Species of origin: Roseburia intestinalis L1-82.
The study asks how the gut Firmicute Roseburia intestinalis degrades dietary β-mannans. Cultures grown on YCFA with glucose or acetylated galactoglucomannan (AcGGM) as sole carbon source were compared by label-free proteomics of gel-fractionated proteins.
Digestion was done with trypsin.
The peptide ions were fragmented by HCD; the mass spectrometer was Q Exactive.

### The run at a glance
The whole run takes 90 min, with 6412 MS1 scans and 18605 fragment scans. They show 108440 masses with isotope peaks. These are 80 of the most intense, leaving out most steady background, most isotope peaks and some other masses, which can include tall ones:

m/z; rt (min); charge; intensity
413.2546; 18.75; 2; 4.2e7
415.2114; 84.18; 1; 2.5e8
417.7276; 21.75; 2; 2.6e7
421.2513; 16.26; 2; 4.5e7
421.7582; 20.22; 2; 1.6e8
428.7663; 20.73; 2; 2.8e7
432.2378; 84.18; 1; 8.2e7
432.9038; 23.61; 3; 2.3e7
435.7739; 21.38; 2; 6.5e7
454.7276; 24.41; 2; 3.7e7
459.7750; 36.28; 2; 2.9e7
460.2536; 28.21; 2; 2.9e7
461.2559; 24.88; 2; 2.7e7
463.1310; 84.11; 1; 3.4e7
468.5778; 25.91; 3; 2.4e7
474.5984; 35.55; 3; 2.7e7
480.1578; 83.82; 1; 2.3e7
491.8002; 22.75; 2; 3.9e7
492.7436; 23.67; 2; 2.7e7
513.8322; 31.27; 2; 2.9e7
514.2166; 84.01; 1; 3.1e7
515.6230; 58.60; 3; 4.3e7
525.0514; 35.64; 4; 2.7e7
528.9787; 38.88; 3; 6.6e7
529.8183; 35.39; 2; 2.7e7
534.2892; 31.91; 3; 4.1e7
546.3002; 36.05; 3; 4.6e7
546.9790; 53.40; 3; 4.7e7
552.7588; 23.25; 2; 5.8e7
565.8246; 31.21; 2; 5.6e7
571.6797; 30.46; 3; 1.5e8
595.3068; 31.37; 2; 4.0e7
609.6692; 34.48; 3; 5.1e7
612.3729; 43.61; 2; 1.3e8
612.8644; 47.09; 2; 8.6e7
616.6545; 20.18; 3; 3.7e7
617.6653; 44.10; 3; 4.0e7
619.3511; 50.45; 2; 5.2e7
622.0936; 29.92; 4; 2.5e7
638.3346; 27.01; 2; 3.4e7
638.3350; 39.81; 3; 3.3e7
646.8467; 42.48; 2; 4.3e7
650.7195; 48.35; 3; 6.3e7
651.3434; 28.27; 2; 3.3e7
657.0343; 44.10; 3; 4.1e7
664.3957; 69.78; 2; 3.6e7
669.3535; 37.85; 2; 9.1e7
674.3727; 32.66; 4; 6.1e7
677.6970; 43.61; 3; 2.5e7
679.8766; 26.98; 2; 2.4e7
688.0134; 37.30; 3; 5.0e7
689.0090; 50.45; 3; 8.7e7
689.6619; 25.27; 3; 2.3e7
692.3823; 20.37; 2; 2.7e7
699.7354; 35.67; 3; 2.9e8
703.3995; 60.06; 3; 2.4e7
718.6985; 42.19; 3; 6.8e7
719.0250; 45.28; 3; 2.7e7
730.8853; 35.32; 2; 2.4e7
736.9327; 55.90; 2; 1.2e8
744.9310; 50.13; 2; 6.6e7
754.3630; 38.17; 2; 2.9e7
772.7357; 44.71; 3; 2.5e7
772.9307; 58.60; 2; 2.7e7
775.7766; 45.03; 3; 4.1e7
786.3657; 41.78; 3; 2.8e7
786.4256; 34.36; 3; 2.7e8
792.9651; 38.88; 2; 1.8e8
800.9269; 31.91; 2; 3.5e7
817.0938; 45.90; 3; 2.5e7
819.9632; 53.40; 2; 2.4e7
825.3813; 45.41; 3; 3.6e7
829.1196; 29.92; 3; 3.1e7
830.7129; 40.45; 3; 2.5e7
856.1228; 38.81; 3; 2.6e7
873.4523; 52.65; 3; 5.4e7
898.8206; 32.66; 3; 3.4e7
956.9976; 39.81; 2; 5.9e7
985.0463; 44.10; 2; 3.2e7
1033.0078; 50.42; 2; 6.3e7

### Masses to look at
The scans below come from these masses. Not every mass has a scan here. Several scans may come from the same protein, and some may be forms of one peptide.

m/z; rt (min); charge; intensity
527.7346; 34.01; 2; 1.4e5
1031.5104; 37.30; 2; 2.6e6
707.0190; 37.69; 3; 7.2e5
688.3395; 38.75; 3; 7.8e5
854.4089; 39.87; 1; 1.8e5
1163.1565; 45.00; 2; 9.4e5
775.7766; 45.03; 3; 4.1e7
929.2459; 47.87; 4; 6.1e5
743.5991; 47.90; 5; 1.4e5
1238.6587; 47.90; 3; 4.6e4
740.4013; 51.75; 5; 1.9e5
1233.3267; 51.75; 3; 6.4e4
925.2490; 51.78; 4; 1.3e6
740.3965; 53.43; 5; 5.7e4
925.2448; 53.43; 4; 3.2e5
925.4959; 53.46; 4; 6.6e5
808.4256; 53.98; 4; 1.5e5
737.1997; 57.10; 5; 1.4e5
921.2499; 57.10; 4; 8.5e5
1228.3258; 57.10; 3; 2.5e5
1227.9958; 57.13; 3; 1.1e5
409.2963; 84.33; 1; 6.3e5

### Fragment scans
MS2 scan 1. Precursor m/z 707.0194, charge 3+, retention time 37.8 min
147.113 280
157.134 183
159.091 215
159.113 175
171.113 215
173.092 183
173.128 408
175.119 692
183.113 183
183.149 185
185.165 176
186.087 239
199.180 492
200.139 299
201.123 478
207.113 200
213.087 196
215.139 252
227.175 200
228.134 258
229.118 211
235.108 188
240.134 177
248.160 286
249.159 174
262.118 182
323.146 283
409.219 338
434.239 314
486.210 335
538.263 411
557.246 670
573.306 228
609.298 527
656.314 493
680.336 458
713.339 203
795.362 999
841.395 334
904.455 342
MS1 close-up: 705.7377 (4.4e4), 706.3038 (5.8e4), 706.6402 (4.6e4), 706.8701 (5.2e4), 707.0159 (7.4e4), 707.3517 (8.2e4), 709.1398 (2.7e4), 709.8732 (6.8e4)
Fragment matches: y1 +K (147.11) | y2 +T (248.16) | y3 +W (434.24) | y7 (904.46) | b2 +(cam)-AG (186.09) | b3 +H (323.15) | b4 +Y (486.21) | b5 +A (557.25) | b6 +V (656.31) | b7 +G (713.34) | b8 +Q (841.40) | internal AVG (228.13) | imm. W (159.09)
Leading candidate: (cam)-AGHYAVGQFNINNLEWTK
Confidence in the match: favoured
Source protein: Fructose-1,6-bisphosphate aldolase, class II (fba, C7G5D8), if the peptide is right

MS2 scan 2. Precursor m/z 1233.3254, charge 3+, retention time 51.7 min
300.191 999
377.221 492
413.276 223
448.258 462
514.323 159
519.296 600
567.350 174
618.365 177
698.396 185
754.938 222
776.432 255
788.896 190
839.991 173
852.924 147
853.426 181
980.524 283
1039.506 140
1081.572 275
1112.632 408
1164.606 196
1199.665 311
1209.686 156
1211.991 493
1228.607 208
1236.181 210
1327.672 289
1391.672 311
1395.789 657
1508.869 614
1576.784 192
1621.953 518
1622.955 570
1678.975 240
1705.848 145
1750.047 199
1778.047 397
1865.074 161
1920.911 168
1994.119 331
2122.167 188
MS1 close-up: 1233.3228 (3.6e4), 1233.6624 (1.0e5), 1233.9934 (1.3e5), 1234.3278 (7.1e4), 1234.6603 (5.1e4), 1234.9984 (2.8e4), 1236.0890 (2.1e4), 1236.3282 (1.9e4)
Fragment matches: y3 +MVK (377.22) | y4 +A (448.26) | y5 +A (519.30) | y6 +V (618.37) | y8 +GT (776.43) | y10 +GF (980.52) | y11 +T (1081.57) | y12 +M(ox) (1228.61) | y13 +Y (1391.67) | y15 +GK (1576.78) | y15^2 (788.90) | y17^2 +GA (852.92) | y19 +SE (1920.91) | b3 +SVL (300.19) | b4 +L (413.28) | b5 +T (514.32) | b10 (1112.63) | b11 +S (1199.67) | b13 +PV (1395.79) | b13^2 (698.40) | b14 +I (1508.87) | b14^2 (754.94) | b15 +L (1621.95) | b16 +G (1678.98) | b16^2 (839.99) | b17 +V (1778.05) | b18 +S (1865.07) | b19 +E (1994.12) | b21 +GA (2122.17) | y12-64 (1164.61) | y13-64 (1327.67) | b6-18 (567.35) | a17 (1750.05) | precursor-64^3 (1211.99) | y17^2 iso1 (853.43) | b15 iso1 (1622.96)
Leading candidate: SVLLTAEELRSPVILGVSEGAGKYM(ox)TGFGTVAAMVK
Confidence in the match: secure
Source protein: Fructose-1,6-bisphosphate aldolase, class II (fba, C7G5D8)

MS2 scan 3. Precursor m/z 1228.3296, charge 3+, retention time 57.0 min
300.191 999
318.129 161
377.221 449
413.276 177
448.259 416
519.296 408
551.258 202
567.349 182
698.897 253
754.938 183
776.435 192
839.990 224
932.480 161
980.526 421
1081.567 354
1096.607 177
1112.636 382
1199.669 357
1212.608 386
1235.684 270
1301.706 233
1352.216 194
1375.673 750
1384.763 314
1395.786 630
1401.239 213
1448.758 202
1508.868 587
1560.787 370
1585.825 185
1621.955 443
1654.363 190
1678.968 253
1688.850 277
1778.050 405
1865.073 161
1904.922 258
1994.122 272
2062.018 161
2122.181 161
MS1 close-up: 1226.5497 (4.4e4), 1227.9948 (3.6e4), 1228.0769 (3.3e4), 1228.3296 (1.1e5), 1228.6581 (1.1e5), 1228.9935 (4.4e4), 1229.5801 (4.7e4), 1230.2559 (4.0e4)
Fragment matches: y3 +MVK (377.22) | y4 +A (448.26) | y5 +A (519.30) | y8 +GTV (776.44) | y10 +GF (980.53) | y11 +T (1081.57) | y12 +M (1212.61) | y13 +Y (1375.67) | y15 +GK (1560.79) | y17 +GA (1688.85) | y19 +SE (1904.92) | b3 +SVL (300.19) | b4 +L (413.28) | b10 (1112.64) | b11 +S (1199.67) | b13 +PV (1395.79) | b14 +I (1508.87) | b14^2 (754.94) | b15 +L (1621.96) | b16 +G (1678.97) | b16^2 (839.99) | b17 +V (1778.05) | b18 +S (1865.07) | b19 +E (1994.12) | b21 +GA (2122.18) | b24^2 +GKY (1235.68) | b6-18 (567.35)
Leading candidate: SVLLTAEELRSPVILGVSEGAGKYMTGFGTVAAMVK via the M+1 peak
Confidence in the match: secure
Source protein: Fructose-1,6-bisphosphate aldolase, class II (fba, C7G5D8)

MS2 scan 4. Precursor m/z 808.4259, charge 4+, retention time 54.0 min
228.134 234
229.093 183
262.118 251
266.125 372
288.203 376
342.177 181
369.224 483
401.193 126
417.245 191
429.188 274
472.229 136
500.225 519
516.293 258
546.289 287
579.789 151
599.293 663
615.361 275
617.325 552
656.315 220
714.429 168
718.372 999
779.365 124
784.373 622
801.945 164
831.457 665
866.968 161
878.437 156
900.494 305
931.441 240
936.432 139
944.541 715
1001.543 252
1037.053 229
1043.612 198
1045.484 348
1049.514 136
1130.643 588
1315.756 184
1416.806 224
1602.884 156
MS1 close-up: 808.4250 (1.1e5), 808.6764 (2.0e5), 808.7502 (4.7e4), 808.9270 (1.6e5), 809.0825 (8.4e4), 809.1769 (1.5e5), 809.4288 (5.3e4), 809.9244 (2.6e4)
Fragment matches: y2 +LR (288.20) | y3 +E (417.25) | y4 +E (546.29) | y5 +A (617.33) | y6 +T (718.37) | y7 +L (831.46) | y8 +L (944.54) | y9 +V (1043.61) | y10 +S (1130.64) | y11 +K(cam) (1315.76) | y12 +T (1416.81) | y13 +W (1602.88) | y13^2 (801.95) | y17^2 (1037.05) | b3 +AGH (266.13) | b4 +Y (429.19) | b5 +A (500.23) | b6 +V (599.29) | b7 +G (656.32) | b8 +Q (784.37) | b9 +F (931.44) | b10 +N (1045.48) | b11^2 +I (579.79) | a4 (401.19) | a5 (472.23) | internal NI (228.13) | internal NN (229.09) | internal FN (262.12) | internal NIN (342.18)
Leading candidate: AGHYAVGQFNINNLEWTK(cam)SVLLTAEELR
Confidence in the match: probable
Source protein: Fructose-1,6-bisphosphate aldolase, class II (fba, C7G5D8)

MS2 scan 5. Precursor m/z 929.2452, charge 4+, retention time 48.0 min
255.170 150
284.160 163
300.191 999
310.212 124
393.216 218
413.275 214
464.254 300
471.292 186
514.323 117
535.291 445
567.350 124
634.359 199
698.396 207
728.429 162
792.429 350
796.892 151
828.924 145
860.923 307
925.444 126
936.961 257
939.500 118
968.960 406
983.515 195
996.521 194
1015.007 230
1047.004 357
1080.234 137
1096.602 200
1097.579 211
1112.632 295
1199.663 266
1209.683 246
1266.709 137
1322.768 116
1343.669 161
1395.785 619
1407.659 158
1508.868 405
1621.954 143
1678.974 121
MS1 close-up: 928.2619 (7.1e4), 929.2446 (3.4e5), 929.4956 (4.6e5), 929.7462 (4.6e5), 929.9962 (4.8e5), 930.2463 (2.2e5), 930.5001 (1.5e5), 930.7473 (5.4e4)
Relative to scan 2, the neutral mass is about 16.00 Da heavier. Shared peaks include that scan's b5, b10, b11, b13, b13^2, b14, b15 and b16. Moved by the same mass: that scan's y3 to 393.22, y4 to 464.25, y5 to 535.29, y6 to 634.36, y8 to 792.43.
Fragment matches: y3 +M(ox)VK (393.22) | y4 +A (464.25) | y5 +A (535.29) | y6 +V (634.36) | y8 +GT (792.43) | y9 +F (939.50) | y10 +G (996.52) | y13 +YM(ox)T (1407.66) | y15^2 +GK (796.89) | y17^2 +GA (860.92) | y18^2 +E (925.44) | y19^2 +S (968.96) | y21^2 +GV (1047.00) | b3 +SVL (300.19) | b4 +L (413.28) | b5 +T (514.32) | b10 (1112.63) | b11 +S (1199.66) | b13 +PV (1395.79) | b13^2 (698.40) | b14 +I (1508.87) | b15 +L (1621.95) | b16 +G (1678.97) | y5-64 (471.29) | y8-64 (728.43) | y13-64 (1343.67) | y17-64^2 (828.92) | y19-64^2 (936.96) | y21-64^2 (1015.01) | b6-18 (567.35) | internal SPV (284.16) | internal PVI (310.21)
Leading candidate: SVLLTAEELRSPVILGVSEGAGKYM(ox)TGFGTVAAM(ox)VK
Confidence in the match: secure
Source protein: Fructose-1,6-bisphosphate aldolase, class II (fba, C7G5D8)

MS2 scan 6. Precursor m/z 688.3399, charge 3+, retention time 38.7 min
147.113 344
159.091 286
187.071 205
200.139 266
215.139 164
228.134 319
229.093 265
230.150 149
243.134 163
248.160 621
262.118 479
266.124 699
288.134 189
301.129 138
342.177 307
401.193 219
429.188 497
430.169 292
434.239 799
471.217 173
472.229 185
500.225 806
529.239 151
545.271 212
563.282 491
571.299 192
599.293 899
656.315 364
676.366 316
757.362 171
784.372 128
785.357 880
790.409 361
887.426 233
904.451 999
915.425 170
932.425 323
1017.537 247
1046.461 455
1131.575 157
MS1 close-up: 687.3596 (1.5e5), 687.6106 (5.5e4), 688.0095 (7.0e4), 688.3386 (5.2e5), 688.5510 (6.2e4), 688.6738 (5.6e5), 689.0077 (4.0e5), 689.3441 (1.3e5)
Relative to scan 4, this peptide measures about 1167.68 Da lighter. The peaks in common include scan 4's b3, b4, b5, b6 and b7.
Fragment matches: y1 +K (147.11) | y2 +T (248.16) | y3 +W (434.24) | y4 +E (563.28) | y5 +L (676.37) | y6 +N (790.41) | y7 +N (904.45) | y8 +I (1017.54) | y9 +N (1131.58) | b3 +AGH (266.12) | b4 +Y (429.19) | b5 +A (500.23) | b6 +V (599.29) | b7 +G (656.32) | b8 +Q(deam) (785.36) | b9 +F (932.43) | b10 +N (1046.46) | y2-18 (230.15) | y4-18 (545.27) | y7-17 (887.43) | a4 (401.19) | a5 (472.23) | a6 (571.30) | a8 (757.36) | internal GQ(deam) (187.07) | internal NI-28 (200.14) | internal LE-28 (215.14) | internal NI (228.13) | internal NN (229.09) | internal LE (243.13) | internal FN (262.12) | internal WT (288.13) | internal HY (301.13) | internal NIN (342.18) | internal NNLE (471.22) | imm. W (159.09)
Leading candidate: AGHYAVGQ(deam)FNINNLEWTK
Confidence in the match: probable
Source protein: Fructose-1,6-bisphosphate aldolase, class II (fba, C7G5D8)

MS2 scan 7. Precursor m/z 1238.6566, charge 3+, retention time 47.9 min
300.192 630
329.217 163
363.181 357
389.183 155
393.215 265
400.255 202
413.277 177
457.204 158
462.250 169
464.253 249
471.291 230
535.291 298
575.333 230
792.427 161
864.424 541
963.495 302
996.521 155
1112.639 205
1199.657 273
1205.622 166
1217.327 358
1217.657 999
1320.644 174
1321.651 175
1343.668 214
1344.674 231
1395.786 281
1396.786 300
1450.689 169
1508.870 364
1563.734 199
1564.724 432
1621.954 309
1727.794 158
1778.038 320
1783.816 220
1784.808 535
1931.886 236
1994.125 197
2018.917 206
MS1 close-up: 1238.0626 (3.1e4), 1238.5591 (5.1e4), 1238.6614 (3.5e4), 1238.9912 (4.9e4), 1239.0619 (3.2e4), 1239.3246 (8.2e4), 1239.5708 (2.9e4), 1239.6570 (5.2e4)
The same neutral mass as scan 5, at another charge and at about the same time. Shared peaks include that scan's b13, b14, b15, y3, y4, y5, y8 and y10.
Fragment matches: y3 +M(ox)VK (393.22) | y4 +A (464.25) | y5 +A (535.29) | y8 +GTV (792.43) | y10 +GF (996.52) | b3 +SVL (300.19) | b4 +L (413.28) | b10 (1112.64) | b11 +S (1199.66) | b13 +PV (1395.79) | b14 +I (1508.87) | b15 +L (1621.95) | b17 +GV (1778.04) | b19 +SE (1994.13) | y3-64 (329.22) | y4-64 (400.26) | y5-64 (471.29) | y13-64 (1343.67) | precursor-64^3 (1217.33) | internal VAAM(ox) (389.18) | precursor-64^3 iso1 (1217.66) | y13-64 iso1 (1344.67) | b13 iso1 (1396.79)
Leading candidate: SVLLTAEELRSPVILGVSEGAGKYM(ox)TGFGTVAAM(ox)VK
Confidence in the match: probable
Source protein: Fructose-1,6-bisphosphate aldolase, class II (fba, C7G5D8)

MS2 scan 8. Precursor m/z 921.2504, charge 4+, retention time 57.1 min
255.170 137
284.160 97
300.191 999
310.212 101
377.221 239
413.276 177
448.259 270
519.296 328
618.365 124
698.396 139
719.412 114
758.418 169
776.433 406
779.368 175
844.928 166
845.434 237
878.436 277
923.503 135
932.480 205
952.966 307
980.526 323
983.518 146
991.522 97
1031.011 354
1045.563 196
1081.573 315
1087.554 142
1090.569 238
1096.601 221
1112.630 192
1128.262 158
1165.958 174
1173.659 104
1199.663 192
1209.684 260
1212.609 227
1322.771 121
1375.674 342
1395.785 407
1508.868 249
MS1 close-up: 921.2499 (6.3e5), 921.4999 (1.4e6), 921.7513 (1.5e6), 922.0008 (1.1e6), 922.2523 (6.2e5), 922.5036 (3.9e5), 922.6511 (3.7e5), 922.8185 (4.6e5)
Against scan 2, the neutral mass is about 15.98 Da lighter. Recurring here: that scan's b14, y3, y4, y5, y6, y8, y10 and y11. Shifted by that mass, divided by the ion's charge: that scan's y12 to 1212.61, y13 to 1375.67, y17^2 to 844.93.
Fragment matches: y3 +MVK (377.22) | y4 +A (448.26) | y5 +A (519.30) | y6 +V (618.37) | y7 +T (719.41) | y8 +G (776.43) | y9 +F (923.50) | y10 +G (980.53) | y11 +T (1081.57) | y12 +M (1212.61) | y13 +Y (1375.67) | y17^2 (844.93) | y19^2 +SE (952.97) | y21^2 +GV (1031.01) | y22^2 +L (1087.55) | y32^3 (1090.57) | y33^3 +L (1128.26) | y34^3 +L (1165.96) | b3 +SVL (300.19) | b4 +L (413.28) | b10 (1112.63) | b11 +S (1199.66) | b13 +PV (1395.79) | b13^2 (698.40) | b14 +I (1508.87) | y8-18 (758.42) | internal SPV (284.16) | internal PVI (310.21) | y17^2 iso1 (845.43)
Leading candidate: SVLLTAEELRSPVILGVSEGAGKYMTGFGTVAAMVK
Confidence in the match: secure
Source protein: Fructose-1,6-bisphosphate aldolase, class II (fba, C7G5D8)

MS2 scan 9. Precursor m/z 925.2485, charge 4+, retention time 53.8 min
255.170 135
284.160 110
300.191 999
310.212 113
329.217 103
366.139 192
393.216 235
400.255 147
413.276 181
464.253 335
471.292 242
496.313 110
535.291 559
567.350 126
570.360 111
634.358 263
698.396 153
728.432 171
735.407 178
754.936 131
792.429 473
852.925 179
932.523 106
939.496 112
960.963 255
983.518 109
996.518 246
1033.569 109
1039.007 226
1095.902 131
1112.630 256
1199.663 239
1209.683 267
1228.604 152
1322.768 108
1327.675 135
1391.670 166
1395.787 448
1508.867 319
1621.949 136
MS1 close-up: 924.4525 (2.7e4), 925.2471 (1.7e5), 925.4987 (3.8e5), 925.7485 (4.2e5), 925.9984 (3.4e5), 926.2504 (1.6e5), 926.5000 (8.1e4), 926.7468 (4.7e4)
The same neutral mass as scan 2, in a different charge state, but 2 min later. A modification may sit on another residue here, which would move the fragments between the two sites. Shared peaks include that scan's b13, b13^2, b14, b14^2, b15, y12, y13 and y17^2.
Fragment matches: y3 +M(ox)VK (393.22) | y4 +A (464.25) | y5 +A (535.29) | y6 +V (634.36) | y7 +T (735.41) | y8 +G (792.43) | y9 +F (939.50) | y10 +G (996.52) | y12 +MT (1228.60) | y13 +Y (1391.67) | y17^2 (852.93) | y19^2 +SE (960.96) | y21^2 +GV (1039.01) | y32^3 (1095.90) | b3 +SVL (300.19) | b4 +L (413.28) | b10 (1112.63) | b11 +S (1199.66) | b13 +PV (1395.79) | b13^2 (698.40) | b14 +I (1508.87) | b14^2 (754.94) | b15 +L (1621.95) | y3-64 (329.22) | y4-64 (400.26) | y5-64 (471.29) | y6-64 (570.36) | y8-64 (728.43) | y10-64 (932.52) | y11-64 (1033.57) | y13-64 (1327.68) | b5-18 (496.31) | b6-18 (567.35) | internal SPV (284.16) | internal PVI (310.21)
Leading candidate: SVLLTAEELRSPVILGVSEGAGKYMTGFGTVAAM(ox)VK
Confidence in the match: secure
Source protein: Fructose-1,6-bisphosphate aldolase, class II (fba, C7G5D8)

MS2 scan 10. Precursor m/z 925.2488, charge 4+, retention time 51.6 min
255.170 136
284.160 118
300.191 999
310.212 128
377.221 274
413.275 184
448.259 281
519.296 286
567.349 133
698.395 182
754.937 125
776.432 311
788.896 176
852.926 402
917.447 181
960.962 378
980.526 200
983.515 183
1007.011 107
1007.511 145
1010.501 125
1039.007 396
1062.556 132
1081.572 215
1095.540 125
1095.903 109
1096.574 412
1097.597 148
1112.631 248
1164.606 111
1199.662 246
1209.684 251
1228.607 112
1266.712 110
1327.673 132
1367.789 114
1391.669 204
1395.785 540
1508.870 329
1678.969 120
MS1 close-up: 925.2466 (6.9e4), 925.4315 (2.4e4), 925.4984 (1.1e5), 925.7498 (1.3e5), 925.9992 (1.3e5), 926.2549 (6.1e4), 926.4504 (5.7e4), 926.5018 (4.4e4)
The same precursor as scan 9, but 2 min earlier. A modification may sit on another residue here, which would move the fragments between the two sites. The peaks in common include that scan's b14, b14^2, y12, y13, y17^2, y19^2, y21^2 and y32^3.
Fragment matches: y3 +MVK (377.22) | y4 +A (448.26) | y5 +A (519.30) | y8 +GTV (776.43) | y10 +GF (980.53) | y11 +T (1081.57) | y12 +M(ox) (1228.61) | y13 +Y (1391.67) | y15^2 +GK (788.90) | y17^2 +GA (852.93) | y18^2 +E (917.45) | y19^2 +S (960.96) | y20^2 +V (1010.50) | y21^2 +G (1039.01) | y22^2 +L (1095.54) | y32^3 (1095.90) | b3 +SVL (300.19) | b4 +L (413.28) | b10 (1112.63) | b11 +S (1199.66) | b13 +PV (1395.79) | b13^2 (698.40) | b14 +I (1508.87) | b14^2 (754.94) | b16 +LG (1678.97) | y12-64 (1164.61) | y13-64 (1327.67) | y21-64^2 (1007.01) | b6-18 (567.35) | a13 (1367.79) | internal SPV (284.16) | internal PVI (310.21) | y21-64^2 iso1 (1007.51)
Leading candidate: SVLLTAEELRSPVILGVSEGAGKYM(ox)TGFGTVAAMVK
Confidence in the match: secure
Source protein: Fructose-1,6-bisphosphate aldolase, class II (fba, C7G5D8)

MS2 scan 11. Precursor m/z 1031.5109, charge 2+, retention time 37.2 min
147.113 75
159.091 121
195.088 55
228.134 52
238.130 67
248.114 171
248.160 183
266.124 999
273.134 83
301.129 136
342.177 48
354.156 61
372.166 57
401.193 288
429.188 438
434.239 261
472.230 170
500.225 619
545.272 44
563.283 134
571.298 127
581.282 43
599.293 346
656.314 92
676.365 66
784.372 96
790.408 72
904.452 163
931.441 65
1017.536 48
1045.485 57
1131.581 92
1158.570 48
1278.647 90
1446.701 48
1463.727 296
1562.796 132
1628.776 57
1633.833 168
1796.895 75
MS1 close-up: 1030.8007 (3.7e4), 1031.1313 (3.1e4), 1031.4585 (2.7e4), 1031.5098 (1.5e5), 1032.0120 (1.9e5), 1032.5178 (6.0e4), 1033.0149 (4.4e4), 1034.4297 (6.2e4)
Relative to scan 6, the neutral mass is about 0.99 Da lighter. Shared peaks include that scan's y2, y3, y4, y5, y6, y7, y8 and y9. Moved by the same mass: scan 6's b8 to 784.37, b9 to 931.44, b10 to 1045.49.
Fragment matches: y1 +K (147.11) | y2 +T (248.16) | y3 +W (434.24) | y4 +E (563.28) | y5 +L (676.37) | y6 +N (790.41) | y7 +N (904.45) | y8 +I (1017.54) | y9 +N (1131.58) | y10 +F (1278.65) | y12 +GQ (1463.73) | y13 +V (1562.80) | y14 +A (1633.83) | y15 +Y (1796.90) | b3 +AGH (266.12) | b4 +Y (429.19) | b5 +A (500.23) | b6 +V (599.29) | b7 +G (656.31) | b8 +Q (784.37) | b9 +F (931.44) | b10 +N (1045.49) | b11 +I (1158.57) | b15 (1628.78) | y4-18 (545.27) | y12-17 (1446.70) | b3-18 (248.11) | b6-18 (581.28) | a3 (238.13) | a4 (401.19) | a5 (472.23) | a6 (571.30) | internal GH (195.09) | internal NI (228.13) | internal HY-28 (273.13) | internal HY (301.13) | internal NIN (342.18) | internal HYA (372.17) | imm. W (159.09)
Leading candidate: AGHYAVGQFNINNLEWTK
Confidence in the match: secure
Source protein: Fructose-1,6-bisphosphate aldolase, class II (fba, C7G5D8)

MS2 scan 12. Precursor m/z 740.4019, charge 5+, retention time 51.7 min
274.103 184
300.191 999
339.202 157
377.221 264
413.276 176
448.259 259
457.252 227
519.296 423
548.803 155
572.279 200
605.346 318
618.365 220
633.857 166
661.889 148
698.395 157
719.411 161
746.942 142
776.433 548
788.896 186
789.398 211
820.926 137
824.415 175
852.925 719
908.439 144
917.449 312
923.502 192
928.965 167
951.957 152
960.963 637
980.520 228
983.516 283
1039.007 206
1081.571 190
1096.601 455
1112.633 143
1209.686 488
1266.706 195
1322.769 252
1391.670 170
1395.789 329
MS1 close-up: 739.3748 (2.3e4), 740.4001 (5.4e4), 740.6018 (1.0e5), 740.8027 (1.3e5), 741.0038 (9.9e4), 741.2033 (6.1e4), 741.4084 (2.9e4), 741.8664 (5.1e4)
Same neutral mass as scan 10, at another charge and at about the same time. The peaks in common include that scan's y10, y11, y13, y15^2, y17^2, y18^2, y19^2 and y21^2.
Fragment matches: y3 +MVK (377.22) | y4 +A (448.26) | y5 +A (519.30) | y6 +V (618.37) | y7 +T (719.41) | y8 +G (776.43) | y9 +F (923.50) | y10 +G (980.52) | y11 +T (1081.57) | y13 +YM(ox) (1391.67) | y15^2 +GK (788.90) | y16^2 +A (824.42) | y17^2 +G (852.93) | y18^2 +E (917.45) | y19^2 +S (960.96) | y21^2 +GV (1039.01) | b3 +SVL (300.19) | b4 +L (413.28) | b10 (1112.63) | b13 +SPV (1395.79) | b13^2 (698.40) | y17-64^2 (820.93) | y18-18^2 (908.44) | y19-64^2 (928.97) | y19-18^2 (951.96) | internal SEG (274.10) | y15^2 iso1 (789.40)
Leading candidate: SVLLTAEELRSPVILGVSEGAGKYM(ox)TGFGTVAAMVK
Confidence in the match: secure
Source protein: Fructose-1,6-bisphosphate aldolase, class II (fba, C7G5D8)

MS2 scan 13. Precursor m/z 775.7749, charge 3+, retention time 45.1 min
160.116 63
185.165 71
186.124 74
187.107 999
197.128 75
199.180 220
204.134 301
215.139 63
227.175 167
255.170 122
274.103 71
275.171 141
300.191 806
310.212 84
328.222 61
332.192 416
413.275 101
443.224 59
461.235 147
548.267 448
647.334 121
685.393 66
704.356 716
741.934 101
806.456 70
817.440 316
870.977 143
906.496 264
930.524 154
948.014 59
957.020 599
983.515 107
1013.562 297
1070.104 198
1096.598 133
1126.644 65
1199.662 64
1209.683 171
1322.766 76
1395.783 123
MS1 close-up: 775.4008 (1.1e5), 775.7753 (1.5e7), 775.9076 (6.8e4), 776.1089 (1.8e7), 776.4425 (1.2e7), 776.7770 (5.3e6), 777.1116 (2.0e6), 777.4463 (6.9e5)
Relative to scan 8, this peptide measures about 1356.67 Da lighter. Recurring here: scan 8's b3, b4, b11 and b13.
Fragment matches: y2 +GK (204.13) | y3 +A (275.17) | y4 +G (332.19) | y5 +E (461.24) | y6 +S (548.27) | y7 +V (647.33) | y8 +G (704.36) | y9 +L (817.44) | y10 +I (930.52) | y12 +PV (1126.64) | y14^2 +RS (685.39) | y15^2 +L (741.93) | y16^2 +E (806.46) | y17^2 +E (870.98) | y18^2 +A (906.50) | y19^2 +T (957.02) | y20^2 +L (1013.56) | y21^2 +L (1070.10) | b2 +SV (187.11) | b3 +L (300.19) | b4 +L (413.28) | b11 (1199.66) | b13 +PV (1395.78) | y2-18 (186.12) | y5-18 (443.22) | y19-18^2 (948.01) | internal PV (197.13) | internal LL-28 (199.18) | internal LT (215.14) | internal LL (227.18) | internal SEG (274.10) | internal PVI (310.21) | internal LLT (328.22)
Leading candidate: SVLLTAEELRSPVILGVSEGAGK
Confidence in the match: secure
Source protein: Fructose-1,6-bisphosphate aldolase, class II (fba, C7G5D8)

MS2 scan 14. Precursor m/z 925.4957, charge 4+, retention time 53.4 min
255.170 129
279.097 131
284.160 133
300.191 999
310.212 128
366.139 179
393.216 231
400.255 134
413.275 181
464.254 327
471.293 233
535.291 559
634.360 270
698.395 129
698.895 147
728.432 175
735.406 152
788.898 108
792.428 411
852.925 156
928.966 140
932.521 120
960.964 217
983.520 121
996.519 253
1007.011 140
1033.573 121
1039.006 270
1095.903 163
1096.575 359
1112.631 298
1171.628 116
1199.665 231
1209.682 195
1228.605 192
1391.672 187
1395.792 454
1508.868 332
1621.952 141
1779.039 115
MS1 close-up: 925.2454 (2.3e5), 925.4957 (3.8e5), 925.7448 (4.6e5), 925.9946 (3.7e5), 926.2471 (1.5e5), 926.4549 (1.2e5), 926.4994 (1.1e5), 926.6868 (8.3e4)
Fragment matches: y3 +M(ox)VK (393.22) | y4 +A (464.25) | y5 +A (535.29) | y6 +V (634.36) | y7 +T (735.41) | y8 +G (792.43) | y10 +GF (996.52) | y12 +MT (1228.61) | y13 +Y (1391.67) | y15^2 +GK (788.90) | y17^2 +GA (852.93) | y19^2 +SE (960.96) | y21^2 +GV (1039.01) | y32^3 (1095.90) | b3 +SVL (300.19) | b4 +L (413.28) | b10 (1112.63) | b11 +S (1199.67) | b13 +PV (1395.79) | b13^2 (698.40) | b14 +I (1508.87) | b15 +L (1621.95) | y4-64 (400.26) | y5-64 (471.29) | y8-64 (728.43) | y10-64 (932.52) | y11-64 (1033.57) | y19-64^2 (928.97) | y21-64^2 (1007.01) | internal SPV (284.16) | internal PVI (310.21) | b13^2 iso1 (698.90)
Leading candidate: SVLLTAEELRSPVILGVSEGAGKYMTGFGTVAAM(ox)VK via the M+1 peak
Confidence in the match: secure
Source protein: Fructose-1,6-bisphosphate aldolase, class II (fba, C7G5D8)

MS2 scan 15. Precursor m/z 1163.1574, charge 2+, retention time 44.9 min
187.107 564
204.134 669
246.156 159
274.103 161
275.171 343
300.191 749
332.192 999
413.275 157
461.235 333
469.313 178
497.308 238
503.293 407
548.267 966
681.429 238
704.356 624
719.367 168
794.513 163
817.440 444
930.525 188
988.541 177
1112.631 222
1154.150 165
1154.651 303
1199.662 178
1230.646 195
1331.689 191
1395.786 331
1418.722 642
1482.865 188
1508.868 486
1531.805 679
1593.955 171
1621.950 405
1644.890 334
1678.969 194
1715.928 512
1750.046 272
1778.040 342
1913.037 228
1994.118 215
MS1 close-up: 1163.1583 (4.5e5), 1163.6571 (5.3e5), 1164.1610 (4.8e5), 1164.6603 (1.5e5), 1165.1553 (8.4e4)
Same neutral mass as scan 13, in a different charge state and at about the same time. The peaks in common include scan 13's y2, y3, y4, y5, y6, y8, y9 and y10.
Fragment matches: y2 +GK (204.13) | y3 +A (275.17) | y4 +G (332.19) | y5 +E (461.24) | y6 +S (548.27) | y8 +GV (704.36) | y9 +L (817.44) | y10 +I (930.53) | y15 (1482.87) | y19 (1913.04) | b2 +SV (187.11) | b3 +L (300.19) | b4 +L (413.28) | b10 (1112.63) | b11 +S (1199.66) | b13 +PV (1395.79) | b14 +I (1508.87) | b15 +L (1621.95) | b16 +G (1678.97) | b17 +V (1778.04) | b19 +SE (1994.12) | a15 (1593.96) | a17 (1750.05) | precursor-18^2 (1154.15) | internal SEG (274.10) | precursor-18^2 iso1 (1154.65)
Leading candidate: SVLLTAEELRSPVILGVSEGAGK
Confidence in the match: secure
Source protein: Fructose-1,6-bisphosphate aldolase, class II (fba, C7G5D8)

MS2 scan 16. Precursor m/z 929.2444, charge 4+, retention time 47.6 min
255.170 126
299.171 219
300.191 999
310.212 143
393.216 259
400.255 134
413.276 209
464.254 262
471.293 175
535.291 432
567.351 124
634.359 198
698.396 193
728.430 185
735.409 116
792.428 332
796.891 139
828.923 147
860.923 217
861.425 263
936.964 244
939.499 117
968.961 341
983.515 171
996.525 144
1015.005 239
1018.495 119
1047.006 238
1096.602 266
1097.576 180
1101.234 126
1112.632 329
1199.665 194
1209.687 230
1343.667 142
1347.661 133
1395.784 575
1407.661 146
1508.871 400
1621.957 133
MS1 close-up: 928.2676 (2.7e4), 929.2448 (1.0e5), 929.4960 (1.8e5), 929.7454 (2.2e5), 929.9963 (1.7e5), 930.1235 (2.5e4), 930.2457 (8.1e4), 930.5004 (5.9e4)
Same neutral mass as scan 7, at another charge and at about the same time. Shared peaks include scan 7's b13, b14, b15, y3, y4, y5, y8 and y10.
Fragment matches: y3 +M(ox)VK (393.22) | y4 +A (464.25) | y5 +A (535.29) | y6 +V (634.36) | y7 +T (735.41) | y8 +G (792.43) | y9 +F (939.50) | y10 +G (996.53) | y13 +YM(ox)T (1407.66) | y15^2 +GK (796.89) | y17^2 +GA (860.92) | y19^2 +SE (968.96) | y20^2 +V (1018.50) | y21^2 +G (1047.01) | y32^3 (1101.23) | b3 +SVL (300.19) | b4 +L (413.28) | b10 (1112.63) | b11 +S (1199.67) | b13 +PV (1395.78) | b13^2 (698.40) | b14 +I (1508.87) | b15 +L (1621.96) | y4-64 (400.26) | y5-64 (471.29) | y8-64 (728.43) | y13-64 (1343.67) | y17-64^2 (828.92) | y19-64^2 (936.96) | y21-64^2 (1015.01) | b6-18 (567.35) | internal PVI (310.21) | y17^2 iso1 (861.43)
Leading candidate: SVLLTAEELRSPVILGVSEGAGKYM(ox)TGFGTVAAM(ox)VK
Confidence in the match: secure
Source protein: Fructose-1,6-bisphosphate aldolase, class II (fba, C7G5D8)

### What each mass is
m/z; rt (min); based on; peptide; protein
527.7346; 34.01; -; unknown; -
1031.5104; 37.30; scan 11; AGHYAVGQFNINNLEWTK; fba
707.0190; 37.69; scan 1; (cam)-AGHYAVGQFNINNLEWTK (uncertain); fba, if the peptide is right
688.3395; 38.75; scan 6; AGHYAVGQ(deam)FNINNLEWTK; fba
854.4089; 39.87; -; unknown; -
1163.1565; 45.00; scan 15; SVLLTAEELRSPVILGVSEGAGK; fba
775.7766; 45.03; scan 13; SVLLTAEELRSPVILGVSEGAGK; fba
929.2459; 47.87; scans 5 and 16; SVLLTAEELRSPVILGVSEGAGKYM(ox)TGFGTVAAM(ox)VK; fba
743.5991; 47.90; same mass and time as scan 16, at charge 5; SVLLTAEELRSPVILGVSEGAGKYM(ox)TGFGTVAAM(ox)VK; fba
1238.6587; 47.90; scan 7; SVLLTAEELRSPVILGVSEGAGKYM(ox)TGFGTVAAM(ox)VK; fba
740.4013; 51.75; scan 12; SVLLTAEELRSPVILGVSEGAGKYM(ox)TGFGTVAAMVK; fba
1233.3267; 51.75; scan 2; SVLLTAEELRSPVILGVSEGAGKYM(ox)TGFGTVAAMVK; fba
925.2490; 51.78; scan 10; SVLLTAEELRSPVILGVSEGAGKYM(ox)TGFGTVAAMVK; fba
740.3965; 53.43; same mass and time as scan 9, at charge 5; SVLLTAEELRSPVILGVSEGAGKYMTGFGTVAAM(ox)VK; fba
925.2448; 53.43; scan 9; SVLLTAEELRSPVILGVSEGAGKYMTGFGTVAAM(ox)VK; fba
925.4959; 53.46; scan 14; SVLLTAEELRSPVILGVSEGAGKYMTGFGTVAAM(ox)VK via the M+1 peak; fba
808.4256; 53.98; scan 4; AGHYAVGQFNINNLEWTK(cam)SVLLTAEELR; fba
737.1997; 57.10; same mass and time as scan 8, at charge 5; SVLLTAEELRSPVILGVSEGAGKYMTGFGTVAAMVK; fba
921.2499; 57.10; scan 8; SVLLTAEELRSPVILGVSEGAGKYMTGFGTVAAMVK; fba
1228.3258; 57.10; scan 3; SVLLTAEELRSPVILGVSEGAGKYMTGFGTVAAMVK via the M+1 peak; fba
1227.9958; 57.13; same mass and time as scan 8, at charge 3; SVLLTAEELRSPVILGVSEGAGKYMTGFGTVAAMVK; fba
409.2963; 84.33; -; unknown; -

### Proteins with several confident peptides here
- Scans 2, 3, 4, 5, 6, 7, 8, 9, 10, 11, 12, 13, 14, 15 and 16: 4 peptides of Fructose-1,6-bisphosphate aldolase, class II (fba, C7G5D8). These scans cover residues 14-67 of its 288 residues. Scan 1 may belong here too.